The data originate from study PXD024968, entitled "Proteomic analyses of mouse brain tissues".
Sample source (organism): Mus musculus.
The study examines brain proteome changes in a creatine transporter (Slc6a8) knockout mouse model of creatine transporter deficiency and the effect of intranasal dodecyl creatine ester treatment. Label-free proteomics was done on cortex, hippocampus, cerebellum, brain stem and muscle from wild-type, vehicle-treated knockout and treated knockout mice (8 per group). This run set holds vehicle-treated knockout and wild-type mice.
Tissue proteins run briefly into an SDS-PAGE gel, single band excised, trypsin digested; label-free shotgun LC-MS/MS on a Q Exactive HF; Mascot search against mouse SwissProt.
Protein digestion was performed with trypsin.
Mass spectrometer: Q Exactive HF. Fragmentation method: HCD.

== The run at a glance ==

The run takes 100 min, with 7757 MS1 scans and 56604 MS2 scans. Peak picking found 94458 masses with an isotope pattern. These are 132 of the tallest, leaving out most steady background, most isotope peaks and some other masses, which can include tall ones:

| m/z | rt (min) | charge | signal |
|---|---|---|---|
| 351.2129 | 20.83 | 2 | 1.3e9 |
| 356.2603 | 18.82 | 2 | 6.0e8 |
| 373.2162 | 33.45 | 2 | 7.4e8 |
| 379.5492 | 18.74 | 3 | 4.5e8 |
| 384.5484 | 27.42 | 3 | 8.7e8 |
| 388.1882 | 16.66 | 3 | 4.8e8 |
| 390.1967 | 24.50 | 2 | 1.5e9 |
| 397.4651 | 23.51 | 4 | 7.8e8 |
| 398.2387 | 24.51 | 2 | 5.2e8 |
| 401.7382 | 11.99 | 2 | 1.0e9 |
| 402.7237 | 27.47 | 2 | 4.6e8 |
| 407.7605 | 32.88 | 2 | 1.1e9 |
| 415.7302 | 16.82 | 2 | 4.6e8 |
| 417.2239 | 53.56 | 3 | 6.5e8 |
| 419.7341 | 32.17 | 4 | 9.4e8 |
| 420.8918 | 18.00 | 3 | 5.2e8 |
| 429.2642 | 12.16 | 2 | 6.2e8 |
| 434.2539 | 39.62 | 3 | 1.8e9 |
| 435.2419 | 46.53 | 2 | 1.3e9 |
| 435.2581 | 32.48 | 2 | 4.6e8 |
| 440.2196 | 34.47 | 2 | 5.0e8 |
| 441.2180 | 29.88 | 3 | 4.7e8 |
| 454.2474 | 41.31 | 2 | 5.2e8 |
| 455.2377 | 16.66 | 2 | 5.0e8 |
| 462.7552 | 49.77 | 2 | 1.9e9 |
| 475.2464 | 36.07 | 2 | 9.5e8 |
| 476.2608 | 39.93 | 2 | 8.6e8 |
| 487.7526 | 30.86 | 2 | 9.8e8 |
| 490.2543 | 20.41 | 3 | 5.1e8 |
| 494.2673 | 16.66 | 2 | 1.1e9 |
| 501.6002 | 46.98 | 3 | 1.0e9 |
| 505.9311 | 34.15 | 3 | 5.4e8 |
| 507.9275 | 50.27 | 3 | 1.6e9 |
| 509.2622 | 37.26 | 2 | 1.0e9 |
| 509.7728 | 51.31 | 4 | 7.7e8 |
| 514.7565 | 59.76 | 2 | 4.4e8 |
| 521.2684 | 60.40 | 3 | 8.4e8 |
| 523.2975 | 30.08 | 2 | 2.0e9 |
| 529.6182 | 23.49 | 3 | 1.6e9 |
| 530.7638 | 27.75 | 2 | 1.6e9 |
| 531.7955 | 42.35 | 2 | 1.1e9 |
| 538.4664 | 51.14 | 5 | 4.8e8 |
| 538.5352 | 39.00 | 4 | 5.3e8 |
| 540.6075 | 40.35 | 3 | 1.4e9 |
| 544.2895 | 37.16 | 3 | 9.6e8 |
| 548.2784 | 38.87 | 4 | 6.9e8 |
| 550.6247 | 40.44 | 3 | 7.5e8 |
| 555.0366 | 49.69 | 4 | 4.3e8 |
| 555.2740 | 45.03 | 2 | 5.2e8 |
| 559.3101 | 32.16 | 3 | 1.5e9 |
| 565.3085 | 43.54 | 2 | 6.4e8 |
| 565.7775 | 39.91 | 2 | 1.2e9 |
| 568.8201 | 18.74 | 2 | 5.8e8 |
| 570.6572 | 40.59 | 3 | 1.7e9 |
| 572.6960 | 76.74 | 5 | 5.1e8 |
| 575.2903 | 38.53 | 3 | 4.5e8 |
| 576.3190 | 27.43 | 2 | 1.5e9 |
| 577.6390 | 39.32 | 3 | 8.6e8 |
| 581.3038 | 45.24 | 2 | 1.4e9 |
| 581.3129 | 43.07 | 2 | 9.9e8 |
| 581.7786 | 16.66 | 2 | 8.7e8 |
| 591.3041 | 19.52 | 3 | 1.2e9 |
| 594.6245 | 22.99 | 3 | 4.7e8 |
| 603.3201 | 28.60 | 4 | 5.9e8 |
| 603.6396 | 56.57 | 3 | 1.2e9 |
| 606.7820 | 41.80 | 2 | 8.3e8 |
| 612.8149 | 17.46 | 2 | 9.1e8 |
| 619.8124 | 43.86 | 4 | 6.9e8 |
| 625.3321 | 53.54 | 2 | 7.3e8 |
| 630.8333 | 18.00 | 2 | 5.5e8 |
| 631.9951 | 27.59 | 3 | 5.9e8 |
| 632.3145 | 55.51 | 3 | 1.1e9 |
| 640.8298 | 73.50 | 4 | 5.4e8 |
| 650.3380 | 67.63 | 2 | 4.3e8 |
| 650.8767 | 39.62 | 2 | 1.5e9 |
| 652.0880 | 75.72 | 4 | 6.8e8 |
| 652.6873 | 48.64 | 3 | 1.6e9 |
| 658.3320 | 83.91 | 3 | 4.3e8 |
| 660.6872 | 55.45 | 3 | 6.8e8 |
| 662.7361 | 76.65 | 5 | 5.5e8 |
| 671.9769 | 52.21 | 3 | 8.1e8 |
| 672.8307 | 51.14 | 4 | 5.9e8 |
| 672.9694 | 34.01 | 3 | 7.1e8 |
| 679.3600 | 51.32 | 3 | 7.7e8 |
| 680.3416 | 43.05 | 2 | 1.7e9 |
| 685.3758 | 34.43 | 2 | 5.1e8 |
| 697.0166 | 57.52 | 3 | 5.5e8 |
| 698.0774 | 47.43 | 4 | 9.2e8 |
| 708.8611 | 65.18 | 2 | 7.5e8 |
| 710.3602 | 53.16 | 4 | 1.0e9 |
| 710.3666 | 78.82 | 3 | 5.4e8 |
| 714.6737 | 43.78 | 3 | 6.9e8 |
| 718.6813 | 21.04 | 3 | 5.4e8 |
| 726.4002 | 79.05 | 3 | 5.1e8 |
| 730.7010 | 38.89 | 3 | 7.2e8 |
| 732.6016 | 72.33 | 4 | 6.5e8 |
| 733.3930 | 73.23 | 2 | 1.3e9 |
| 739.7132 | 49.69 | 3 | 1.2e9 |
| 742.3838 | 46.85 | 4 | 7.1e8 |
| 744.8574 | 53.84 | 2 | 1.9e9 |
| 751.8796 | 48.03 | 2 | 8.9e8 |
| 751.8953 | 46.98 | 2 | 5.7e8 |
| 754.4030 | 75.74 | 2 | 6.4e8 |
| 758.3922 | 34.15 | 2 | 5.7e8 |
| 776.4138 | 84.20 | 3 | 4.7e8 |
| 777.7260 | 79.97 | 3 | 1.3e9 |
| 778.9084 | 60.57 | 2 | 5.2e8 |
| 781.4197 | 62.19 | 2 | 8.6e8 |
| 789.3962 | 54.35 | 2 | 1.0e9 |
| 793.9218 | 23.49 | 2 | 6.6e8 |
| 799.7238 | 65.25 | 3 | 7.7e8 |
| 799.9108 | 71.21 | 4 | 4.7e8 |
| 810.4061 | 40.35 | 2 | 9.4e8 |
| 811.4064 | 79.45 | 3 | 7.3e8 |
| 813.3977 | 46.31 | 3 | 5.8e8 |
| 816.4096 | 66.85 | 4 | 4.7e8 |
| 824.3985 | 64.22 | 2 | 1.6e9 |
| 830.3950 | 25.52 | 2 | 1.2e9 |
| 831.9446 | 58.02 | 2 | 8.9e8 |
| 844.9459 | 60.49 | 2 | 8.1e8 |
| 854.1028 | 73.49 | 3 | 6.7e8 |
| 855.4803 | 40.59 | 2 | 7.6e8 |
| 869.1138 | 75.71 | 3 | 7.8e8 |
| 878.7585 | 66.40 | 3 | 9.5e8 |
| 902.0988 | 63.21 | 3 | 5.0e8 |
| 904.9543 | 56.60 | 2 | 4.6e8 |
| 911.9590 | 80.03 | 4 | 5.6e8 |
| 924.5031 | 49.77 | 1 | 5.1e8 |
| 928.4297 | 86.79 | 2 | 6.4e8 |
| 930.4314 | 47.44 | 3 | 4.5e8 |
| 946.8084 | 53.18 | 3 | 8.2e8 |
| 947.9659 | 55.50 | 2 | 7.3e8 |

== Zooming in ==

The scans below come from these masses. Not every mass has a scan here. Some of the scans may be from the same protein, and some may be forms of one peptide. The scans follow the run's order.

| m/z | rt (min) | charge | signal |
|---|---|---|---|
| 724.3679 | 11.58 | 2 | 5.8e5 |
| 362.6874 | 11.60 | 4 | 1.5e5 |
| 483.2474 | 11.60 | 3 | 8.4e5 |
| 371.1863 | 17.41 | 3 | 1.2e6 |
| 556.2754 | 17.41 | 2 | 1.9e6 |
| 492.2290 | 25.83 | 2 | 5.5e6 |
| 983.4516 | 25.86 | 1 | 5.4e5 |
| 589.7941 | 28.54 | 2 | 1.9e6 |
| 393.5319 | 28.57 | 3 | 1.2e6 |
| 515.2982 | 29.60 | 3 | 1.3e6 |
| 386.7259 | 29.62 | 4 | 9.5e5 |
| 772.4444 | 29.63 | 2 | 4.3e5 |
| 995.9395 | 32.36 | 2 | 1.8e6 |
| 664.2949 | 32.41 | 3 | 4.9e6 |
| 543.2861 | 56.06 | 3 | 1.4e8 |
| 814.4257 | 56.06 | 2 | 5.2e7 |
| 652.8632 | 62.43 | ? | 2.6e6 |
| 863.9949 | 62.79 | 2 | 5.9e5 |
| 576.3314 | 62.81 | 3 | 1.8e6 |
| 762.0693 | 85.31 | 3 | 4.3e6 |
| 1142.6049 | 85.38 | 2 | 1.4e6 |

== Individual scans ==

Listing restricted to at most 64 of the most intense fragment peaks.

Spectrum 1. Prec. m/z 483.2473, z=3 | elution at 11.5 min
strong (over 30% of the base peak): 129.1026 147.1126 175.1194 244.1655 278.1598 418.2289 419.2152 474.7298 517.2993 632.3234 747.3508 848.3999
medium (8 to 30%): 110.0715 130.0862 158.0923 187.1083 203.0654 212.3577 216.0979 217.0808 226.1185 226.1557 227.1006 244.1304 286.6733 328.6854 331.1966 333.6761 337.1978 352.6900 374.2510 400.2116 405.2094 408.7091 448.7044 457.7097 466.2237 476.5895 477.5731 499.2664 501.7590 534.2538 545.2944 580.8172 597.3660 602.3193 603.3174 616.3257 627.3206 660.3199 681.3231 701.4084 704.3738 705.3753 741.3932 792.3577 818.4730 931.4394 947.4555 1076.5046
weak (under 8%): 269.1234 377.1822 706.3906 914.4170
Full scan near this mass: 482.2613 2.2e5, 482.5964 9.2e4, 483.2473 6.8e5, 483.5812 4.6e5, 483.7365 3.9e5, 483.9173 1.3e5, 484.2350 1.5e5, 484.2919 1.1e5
Best candidate: KDKEVTDDVSSPK
ID confidence: secure
Annotation: {"y1-H2O": 129.1026, "y1-NH3": 130.0862, "y1": 147.1126, "int. VS": 187.1083, "int. TD": 217.0808, "b2-H2O": 226.1185, "y2-H2O": 226.1557, "b2-NH3": 227.1006, "b2": 244.1304, "y2": 244.1655, "y3": 331.1966, "b7^2": 408.7091, "y4": 418.2289, "b8-NH3^2": 457.7097, "b8^2": 466.2237, "parent-NH3^3": 477.5731, "y5": 517.2993, "y6": 632.3234, "y12^2": 660.3199, "y7": 747.3508, "y8": 848.3999, "b8-NH3": 914.4170, "b8": 931.4394, "y9": 947.4555, "y10": 1076.5046}
Likely also present: ERFETER (2+), giving y1 175.1194, y3 405.2094, y4 534.2538, y5 681.3231, b6 792.3577

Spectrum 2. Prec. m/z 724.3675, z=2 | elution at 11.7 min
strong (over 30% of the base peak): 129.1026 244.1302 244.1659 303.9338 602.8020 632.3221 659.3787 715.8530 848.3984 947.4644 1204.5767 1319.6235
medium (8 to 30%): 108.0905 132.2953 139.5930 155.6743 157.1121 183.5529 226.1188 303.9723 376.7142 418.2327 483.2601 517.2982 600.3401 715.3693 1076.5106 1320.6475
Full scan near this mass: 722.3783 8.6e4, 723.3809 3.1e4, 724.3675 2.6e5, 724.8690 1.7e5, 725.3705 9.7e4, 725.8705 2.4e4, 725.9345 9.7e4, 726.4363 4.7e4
Same neutral mass as scan 1, in a different charge state and at about the same time. Shared peaks include that scan's b2, y2, y4, y5, y6, y8, y9 and y10.
Best candidate: KDKEVTDDVSSPK
ID confidence: secure
Annotation: {"y1-H2O": 129.1026, "b2-H2O": 226.1188, "b2": 244.1302, "y2": 244.1659, "y4": 418.2327, "b4-H2O": 483.2601, "y5": 517.2982, "b5": 600.3401, "y11^2": 602.8020, "y6": 632.3221, "parent-H2O^2": 715.3693, "parent-NH3^2": 715.8530, "y8": 848.3984, "y9": 947.4644, "y10": 1076.5106, "b11": 1204.5767, "y12": 1319.6235}

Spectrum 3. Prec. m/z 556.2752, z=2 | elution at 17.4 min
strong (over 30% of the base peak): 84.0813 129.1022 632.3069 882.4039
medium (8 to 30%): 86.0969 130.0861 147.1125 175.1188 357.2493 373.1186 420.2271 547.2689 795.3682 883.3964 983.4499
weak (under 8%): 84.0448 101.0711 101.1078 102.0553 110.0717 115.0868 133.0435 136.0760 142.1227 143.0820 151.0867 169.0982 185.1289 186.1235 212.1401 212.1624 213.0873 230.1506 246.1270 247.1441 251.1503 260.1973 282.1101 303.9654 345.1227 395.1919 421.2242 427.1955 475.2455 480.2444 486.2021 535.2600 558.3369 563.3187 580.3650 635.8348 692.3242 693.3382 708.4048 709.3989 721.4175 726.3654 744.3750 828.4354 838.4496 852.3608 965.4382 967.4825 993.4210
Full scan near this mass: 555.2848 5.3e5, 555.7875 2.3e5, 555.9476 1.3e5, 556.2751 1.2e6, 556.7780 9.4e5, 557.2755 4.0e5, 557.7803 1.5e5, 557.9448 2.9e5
Best candidate: KTSYPDC(cam)IK
ID confidence: secure
Annotation: {"Imm-K-NH3": 84.0813, "Imm-L/I": 86.0969, "a1": 101.1078, "y1-H2O": 129.1022, "y1-NH3": 130.0861, "Imm-C(cam)": 133.0435, "Imm-Y": 136.0760, "y1": 147.1125, "b2-H2O": 212.1401, "b2": 230.1506, "y2": 260.1973, "int. PDC(cam)": 373.1186, "y3": 420.2271, "b4": 480.2444, "int. PDC(cam)I": 486.2021, "parent-H2O^2": 547.2689, "y5": 632.3069, "b6": 692.3242, "y6": 795.3682, "b7": 852.3608, "y7": 882.4039, "b8": 965.4382, "y8": 983.4499}

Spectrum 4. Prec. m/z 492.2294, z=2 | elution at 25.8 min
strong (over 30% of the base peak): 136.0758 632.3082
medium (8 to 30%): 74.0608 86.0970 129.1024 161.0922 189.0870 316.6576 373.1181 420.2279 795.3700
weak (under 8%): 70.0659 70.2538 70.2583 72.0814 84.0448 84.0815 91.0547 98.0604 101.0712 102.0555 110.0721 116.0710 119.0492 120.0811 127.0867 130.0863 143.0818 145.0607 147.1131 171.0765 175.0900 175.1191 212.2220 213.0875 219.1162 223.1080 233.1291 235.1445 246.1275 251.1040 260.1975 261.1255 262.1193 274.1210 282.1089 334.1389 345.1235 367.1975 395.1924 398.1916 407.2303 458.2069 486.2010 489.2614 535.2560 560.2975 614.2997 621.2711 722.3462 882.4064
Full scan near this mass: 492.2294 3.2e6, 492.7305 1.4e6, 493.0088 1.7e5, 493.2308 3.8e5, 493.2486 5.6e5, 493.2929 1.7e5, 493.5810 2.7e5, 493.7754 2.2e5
Relative to scan 3, this peptide measures about 128.09 Da lighter. Shared peaks include that scan's y1, y2, y3, y5, y6 and y7.
Best candidate: TSYPDC(cam)IK
ID confidence: secure
Annotation: {"Imm-P": 70.0659, "a1": 74.0608, "Imm-K-NH3": 84.0815, "Imm-L/I": 86.0970, "y1-H2O": 129.1024, "y1-NH3": 130.0863, "Imm-Y": 136.0758, "y1": 147.1131, "a2": 161.0922, "b2-H2O": 171.0765, "b2": 189.0870, "int. PD": 213.0875, "int. SY-CO": 223.1080, "int. YP-CO": 233.1291, "int. C(cam)I-CO": 246.1275, "int. SY": 251.1040, "y2": 260.1975, "int. YP": 261.1255, "int. C(cam)I": 274.1210, "y5^2": 316.6576, "b3-H2O": 334.1389, "int. PDC(cam)": 373.1181, "y6^2": 398.1916, "y3": 420.2279, "int. PDC(cam)I": 486.2010, "y4": 535.2560, "y5-H2O": 614.2997, "y5": 632.3082, "y6": 795.3700, "y7": 882.4064}

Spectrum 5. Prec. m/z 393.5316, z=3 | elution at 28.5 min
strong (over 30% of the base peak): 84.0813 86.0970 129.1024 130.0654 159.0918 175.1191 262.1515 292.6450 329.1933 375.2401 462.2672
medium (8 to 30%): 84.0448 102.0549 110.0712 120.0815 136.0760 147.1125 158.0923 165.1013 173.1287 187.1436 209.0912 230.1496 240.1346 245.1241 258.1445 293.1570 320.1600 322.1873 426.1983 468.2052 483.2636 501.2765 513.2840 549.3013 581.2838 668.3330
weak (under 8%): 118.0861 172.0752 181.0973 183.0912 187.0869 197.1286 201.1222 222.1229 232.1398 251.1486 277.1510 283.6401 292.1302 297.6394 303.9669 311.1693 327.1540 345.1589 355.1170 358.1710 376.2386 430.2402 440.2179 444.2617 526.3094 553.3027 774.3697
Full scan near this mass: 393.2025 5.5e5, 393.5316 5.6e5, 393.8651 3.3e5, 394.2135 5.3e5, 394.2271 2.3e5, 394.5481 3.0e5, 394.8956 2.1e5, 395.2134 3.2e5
Best candidate: EKADWSSLSR
ID confidence: probable
Alternative assignments: LSTEYQAGPGR - outside chance
Annotation, assuming the first: {"Imm-E-H2O": 84.0448, "Imm-K-NH3": 84.0813, "Imm-L/I": 86.0970, "a1": 102.0549, "y1-NH3": 158.0923, "Imm-W": 159.0918, "int. SL-CO": 173.1287, "y1": 175.1191, "int. SL": 201.1222, "a2": 230.1496, "b2-H2O": 240.1346, "y2-NH3": 245.1241, "b2": 258.1445, "y2": 262.1515, "b3-H2O": 311.1693, "y3": 375.2401, "b4-H2O": 426.1983, "y4-H2O": 444.2617, "y4": 462.2672, "y5": 549.3013}

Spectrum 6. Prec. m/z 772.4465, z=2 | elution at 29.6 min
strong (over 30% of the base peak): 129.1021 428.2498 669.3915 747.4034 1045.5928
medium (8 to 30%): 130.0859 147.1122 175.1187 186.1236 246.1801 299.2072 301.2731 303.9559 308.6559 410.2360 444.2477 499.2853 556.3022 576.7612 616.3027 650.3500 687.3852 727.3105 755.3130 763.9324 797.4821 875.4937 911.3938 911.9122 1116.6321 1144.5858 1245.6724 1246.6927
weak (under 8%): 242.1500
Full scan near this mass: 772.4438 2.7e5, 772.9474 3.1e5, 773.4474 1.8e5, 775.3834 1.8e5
Best candidate: LGKEAGLKPFEQVK
ID confidence: secure
Annotation: {"y1-H2O": 129.1021, "y1-NH3": 130.0859, "y1": 147.1122, "int. GK": 186.1236, "int. AGL": 242.1500, "y2": 246.1801, "b3": 299.2072, "b4-H2O": 410.2360, "b4": 428.2498, "b5": 499.2853, "b6": 556.3022, "y5": 650.3500, "b7": 669.3915, "y12^2": 687.3852, "y6": 747.4034, "parent-NH3^2": 763.9324, "b8": 797.4821, "y7": 875.4937, "y9": 1045.5928, "y10": 1116.6321, "y11": 1245.6724}

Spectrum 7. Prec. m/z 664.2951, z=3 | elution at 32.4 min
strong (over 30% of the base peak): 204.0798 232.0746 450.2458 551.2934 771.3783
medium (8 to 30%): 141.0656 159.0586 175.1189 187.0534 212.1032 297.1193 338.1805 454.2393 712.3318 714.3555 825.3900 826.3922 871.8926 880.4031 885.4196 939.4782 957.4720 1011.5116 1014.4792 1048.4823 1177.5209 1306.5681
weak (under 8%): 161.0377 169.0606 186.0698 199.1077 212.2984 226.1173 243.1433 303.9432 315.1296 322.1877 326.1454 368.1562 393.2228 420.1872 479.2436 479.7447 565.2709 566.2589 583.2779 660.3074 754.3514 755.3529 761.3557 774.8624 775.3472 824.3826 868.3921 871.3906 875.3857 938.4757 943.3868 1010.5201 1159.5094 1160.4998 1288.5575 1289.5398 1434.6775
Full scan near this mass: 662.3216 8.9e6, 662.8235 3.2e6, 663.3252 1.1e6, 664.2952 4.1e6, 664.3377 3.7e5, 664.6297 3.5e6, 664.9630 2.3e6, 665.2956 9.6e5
Best candidate: C(cam)APNNKEEYNGYTGAFR
ID confidence: secure
Annotation: {"y1": 175.1189, "a2": 204.0798, "int. PN": 212.1032, "b2": 232.0746, "int. NK": 243.1433, "y2": 322.1877, "int. PNN": 326.1454, "y3": 393.2228, "y4": 450.2458, "int. PNNK": 454.2393, "y5": 551.2934, "y6": 714.3555, "y7-NH3": 754.3514, "y7": 771.3783, "y13^2": 774.8624, "y8-NH3": 868.3921, "y15-H2O^2": 871.3906, "y15-NH3^2": 871.8926, "y15^2": 880.4031, "y8": 885.4196, "b8": 943.3868, "y9": 1048.4823, "y10-H2O": 1159.5094, "y10-NH3": 1160.4998, "y10": 1177.5209, "y11-H2O": 1288.5575, "y11-NH3": 1289.5398, "y11": 1306.5681}

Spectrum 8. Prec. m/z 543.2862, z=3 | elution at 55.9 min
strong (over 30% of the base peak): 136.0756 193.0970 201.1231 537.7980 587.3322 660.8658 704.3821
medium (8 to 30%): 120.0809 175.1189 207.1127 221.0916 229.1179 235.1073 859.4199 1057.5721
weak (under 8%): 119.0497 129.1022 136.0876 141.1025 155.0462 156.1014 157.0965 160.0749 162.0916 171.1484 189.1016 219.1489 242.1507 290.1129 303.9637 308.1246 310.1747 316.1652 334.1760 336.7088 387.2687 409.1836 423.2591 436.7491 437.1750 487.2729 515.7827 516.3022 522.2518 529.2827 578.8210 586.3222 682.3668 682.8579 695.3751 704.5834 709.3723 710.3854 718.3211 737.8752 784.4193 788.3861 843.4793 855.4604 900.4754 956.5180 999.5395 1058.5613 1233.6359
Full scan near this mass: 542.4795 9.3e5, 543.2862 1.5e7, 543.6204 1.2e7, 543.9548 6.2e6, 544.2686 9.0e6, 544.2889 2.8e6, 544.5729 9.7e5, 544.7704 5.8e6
Best candidate: GYSFVTTAEREIVR
ID confidence: secure
Annotation: {"Imm-F": 120.0809, "Imm-Y": 136.0756, "y1": 175.1189, "a2": 193.0970, "int. VT": 201.1231, "int. SF-CO": 207.1127, "b2": 221.0916, "int. SF": 235.1073, "b3-H2O": 290.1129, "b3": 308.1246, "int. SFV-H2O": 316.1652, "int. SFV": 334.1760, "y5^2": 336.7088, "y3": 387.2687, "y7^2": 436.7491, "y8^2": 487.2729, "y9-NH3^2": 529.2827, "y9^2": 537.7980, "y10-NH3^2": 578.8210, "y10^2": 587.3322, "y11^2": 660.8658, "y12-H2O^2": 695.3751, "y12^2": 704.3821, "y7-NH3": 855.4604, "y8-NH3": 956.5180, "y9-NH3": 1057.5721}

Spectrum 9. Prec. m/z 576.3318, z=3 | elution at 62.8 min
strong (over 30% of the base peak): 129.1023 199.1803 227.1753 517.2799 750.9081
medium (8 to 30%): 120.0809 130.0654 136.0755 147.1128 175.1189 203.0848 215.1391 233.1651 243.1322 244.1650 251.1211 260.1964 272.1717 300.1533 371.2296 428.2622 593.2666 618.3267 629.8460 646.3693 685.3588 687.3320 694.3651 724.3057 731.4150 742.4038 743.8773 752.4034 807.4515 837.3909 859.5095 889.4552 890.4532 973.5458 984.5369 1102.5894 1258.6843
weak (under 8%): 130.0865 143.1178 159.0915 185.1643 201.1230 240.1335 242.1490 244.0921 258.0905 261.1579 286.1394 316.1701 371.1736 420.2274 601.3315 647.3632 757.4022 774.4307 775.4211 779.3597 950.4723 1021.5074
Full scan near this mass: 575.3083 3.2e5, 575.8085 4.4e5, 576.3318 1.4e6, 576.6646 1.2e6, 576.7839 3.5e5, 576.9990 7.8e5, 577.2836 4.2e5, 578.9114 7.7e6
Best candidate: LLLEGVENKLTPC(cam)LK
ID confidence: secure
Annotation: {"y1-H2O": 129.1023, "y1-NH3": 130.0865, "y1": 147.1128, "a2": 199.1803, "int. LT": 215.1391, "b2": 227.1753, "int. LE": 243.1322, "int. EN": 244.0921, "int. PC(cam)": 258.0905, "y2": 260.1964, "int. EGV": 286.1394, "int. LEG": 300.1533, "int. PC(cam)L": 371.1736, "y3": 420.2274, "y4": 517.2799, "y10^2": 601.3315, "y5": 618.3267, "y11^2": 629.8460, "y12-H2O^2": 685.3588, "y12^2": 694.3651, "y6": 731.4150, "y13-NH3^2": 742.4038, "y13^2": 750.9081, "y14^2": 807.4515, "y7": 859.5095, "y8": 973.5458, "y9": 1102.5894, "y11": 1258.6843}
Likely also present: LFDQAFGVPR (2+), giving y1 175.1189, b2 261.1579, y2 272.1717, y4 428.2622, y6 646.3693, y7 774.4307, y8 889.4552

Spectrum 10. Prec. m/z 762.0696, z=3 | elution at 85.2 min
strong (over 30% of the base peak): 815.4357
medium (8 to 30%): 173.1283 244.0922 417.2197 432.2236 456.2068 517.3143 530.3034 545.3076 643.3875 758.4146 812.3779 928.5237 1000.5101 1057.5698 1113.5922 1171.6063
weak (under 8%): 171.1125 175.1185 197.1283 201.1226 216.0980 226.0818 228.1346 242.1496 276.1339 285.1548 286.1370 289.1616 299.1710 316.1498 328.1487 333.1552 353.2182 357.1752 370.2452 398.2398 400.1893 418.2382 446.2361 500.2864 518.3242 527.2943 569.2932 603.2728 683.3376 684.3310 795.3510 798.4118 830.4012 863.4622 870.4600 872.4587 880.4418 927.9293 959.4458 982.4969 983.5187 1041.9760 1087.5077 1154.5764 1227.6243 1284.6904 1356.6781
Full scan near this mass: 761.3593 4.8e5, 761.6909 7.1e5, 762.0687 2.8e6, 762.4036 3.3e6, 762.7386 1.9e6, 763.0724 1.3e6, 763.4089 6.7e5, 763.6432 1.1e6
Best candidate: VGIGAFPTEQINEIGDLLQNR
ID confidence: secure
Annotation: {"int. GI": 171.1125, "y1": 175.1185, "int. NE-CO": 216.0980, "int. NE-H2O": 226.0818, "int. IN": 228.1346, "int. QI": 242.1496, "int. NE": 244.0922, "int. GAF": 276.1339, "int. IGD": 286.1370, "y2": 289.1616, "int. GIGA": 299.1710, "int. PTE": 328.1487, "int. INE": 357.1752, "a5": 370.2452, "b5": 398.2398, "y3-NH3": 400.1893, "y3": 417.2197, "int. PTEQ": 456.2068, "a6": 517.3143, "b6-H2O": 527.2943, "y4": 530.3034, "b6": 545.3076, "int. PTEQI": 569.2932, "y5": 643.3875, "int. PTEQIN": 683.3376, "y6": 758.4146, "y7-NH3": 798.4118, "y7": 815.4357, "b9": 872.4587, "y8": 928.5237, "b10-H2O": 982.4969, "b10": 1000.5101, "y9": 1057.5698, "b11": 1113.5922, "y10-NH3": 1154.5764, "y10": 1171.6063, "b12": 1227.6243, "y11": 1284.6904, "b13": 1356.6781}

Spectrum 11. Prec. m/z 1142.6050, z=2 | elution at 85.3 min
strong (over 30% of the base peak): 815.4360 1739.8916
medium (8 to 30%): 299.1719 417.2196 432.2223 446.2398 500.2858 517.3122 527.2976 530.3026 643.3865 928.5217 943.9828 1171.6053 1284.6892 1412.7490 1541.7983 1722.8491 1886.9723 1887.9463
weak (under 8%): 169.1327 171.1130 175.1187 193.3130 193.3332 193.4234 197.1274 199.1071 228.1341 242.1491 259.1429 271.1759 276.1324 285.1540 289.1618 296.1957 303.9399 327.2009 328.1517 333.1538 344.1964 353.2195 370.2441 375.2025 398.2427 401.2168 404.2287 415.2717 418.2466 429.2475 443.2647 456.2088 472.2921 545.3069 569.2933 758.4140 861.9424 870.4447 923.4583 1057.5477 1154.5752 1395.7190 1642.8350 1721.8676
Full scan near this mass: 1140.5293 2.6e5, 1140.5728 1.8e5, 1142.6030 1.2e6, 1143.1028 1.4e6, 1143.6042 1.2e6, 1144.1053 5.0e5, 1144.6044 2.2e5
Same neutral mass as scan 10, in a different charge state and at about the same time. The peaks in common include that scan's y3, y4, y5, y6, y7, y8, y10 and y11.
Best candidate: VGIGAFPTEQINEIGDLLQNR
ID confidence: secure
Annotation: {"int. GI": 171.1130, "y1": 175.1187, "int. PT": 199.1071, "int. IN": 228.1341, "int. QI": 242.1491, "int. GAF": 276.1324, "y2": 289.1618, "int. GIGA": 299.1719, "b4": 327.2009, "int. PTE": 328.1517, "a5": 370.2441, "b5": 398.2427, "y3": 417.2196, "int. PTEQ": 456.2088, "a6": 517.3122, "b6-H2O": 527.2976, "y4": 530.3026, "b6": 545.3069, "int. PTEQI": 569.2933, "y5": 643.3865, "y6": 758.4140, "y7": 815.4360, "y15-NH3^2": 861.9424, "y15^2": 870.4447, "y8": 928.5217, "y16^2": 943.9828, "y10-NH3": 1154.5752, "y10": 1171.6053, "y11": 1284.6892, "y12-NH3": 1395.7190, "y12": 1412.7490, "y13": 1541.7983, "y14": 1642.8350, "y15-H2O": 1721.8676, "y15-NH3": 1722.8491, "y15": 1739.8916, "y16": 1886.9723}

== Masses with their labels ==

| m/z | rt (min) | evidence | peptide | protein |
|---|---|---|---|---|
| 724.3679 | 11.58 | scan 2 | KDKEVTDDVSSPK | Trdn |
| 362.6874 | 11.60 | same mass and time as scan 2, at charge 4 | KDKEVTDDVSSPK | Trdn |
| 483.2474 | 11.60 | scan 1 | KDKEVTDDVSSPK | Trdn |
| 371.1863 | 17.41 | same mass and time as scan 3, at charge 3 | KTSYPDC(cam)IK | Tf |
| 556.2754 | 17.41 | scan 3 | KTSYPDC(cam)IK | Tf |
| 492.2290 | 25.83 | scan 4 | TSYPDC(cam)IK | Tf |
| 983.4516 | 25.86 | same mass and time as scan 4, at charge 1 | TSYPDC(cam)IK | Tf |
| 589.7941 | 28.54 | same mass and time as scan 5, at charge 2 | EKADWSSLSR | - |
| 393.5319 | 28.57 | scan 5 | EKADWSSLSR | - |
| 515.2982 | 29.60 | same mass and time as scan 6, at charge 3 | LGKEAGLKPFEQVK | Acsl1 |
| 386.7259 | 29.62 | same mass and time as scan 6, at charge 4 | LGKEAGLKPFEQVK | Acsl1 |
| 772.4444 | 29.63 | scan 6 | LGKEAGLKPFEQVK | Acsl1 |
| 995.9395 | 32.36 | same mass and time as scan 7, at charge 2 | C(cam)APNNKEEYNGYTGAFR | Tf |
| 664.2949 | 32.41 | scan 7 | C(cam)APNNKEEYNGYTGAFR | Tf |
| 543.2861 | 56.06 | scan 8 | GYSFVTTAEREIVR | Acta1 (or a close relative) |
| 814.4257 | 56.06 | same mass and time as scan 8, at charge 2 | GYSFVTTAEREIVR | Acta1 (or a close relative) |
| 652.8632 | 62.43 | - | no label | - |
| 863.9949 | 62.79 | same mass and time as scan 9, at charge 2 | LLLEGVENKLTPC(cam)LK | Acsl1 |
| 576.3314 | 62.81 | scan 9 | LLLEGVENKLTPC(cam)LK | Acsl1 |
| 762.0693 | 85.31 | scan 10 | VGIGAFPTEQINEIGDLLQNR | Adss1 |
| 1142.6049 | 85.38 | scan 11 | VGIGAFPTEQINEIGDLLQNR | Adss1 |

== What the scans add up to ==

- Scans 3, 4 and 7: 3 peptides of Serotransferrin (Tf, Q921I1). These scans cover residues 61-69 and 526-542 of its 697 residues.
- Scans 6 and 9: 2 peptides of Long-chain-fatty-acid--CoA ligase 1 (Acsl1, P41216). These scans cover residues 209-223 and 642-655 of its 699 residues.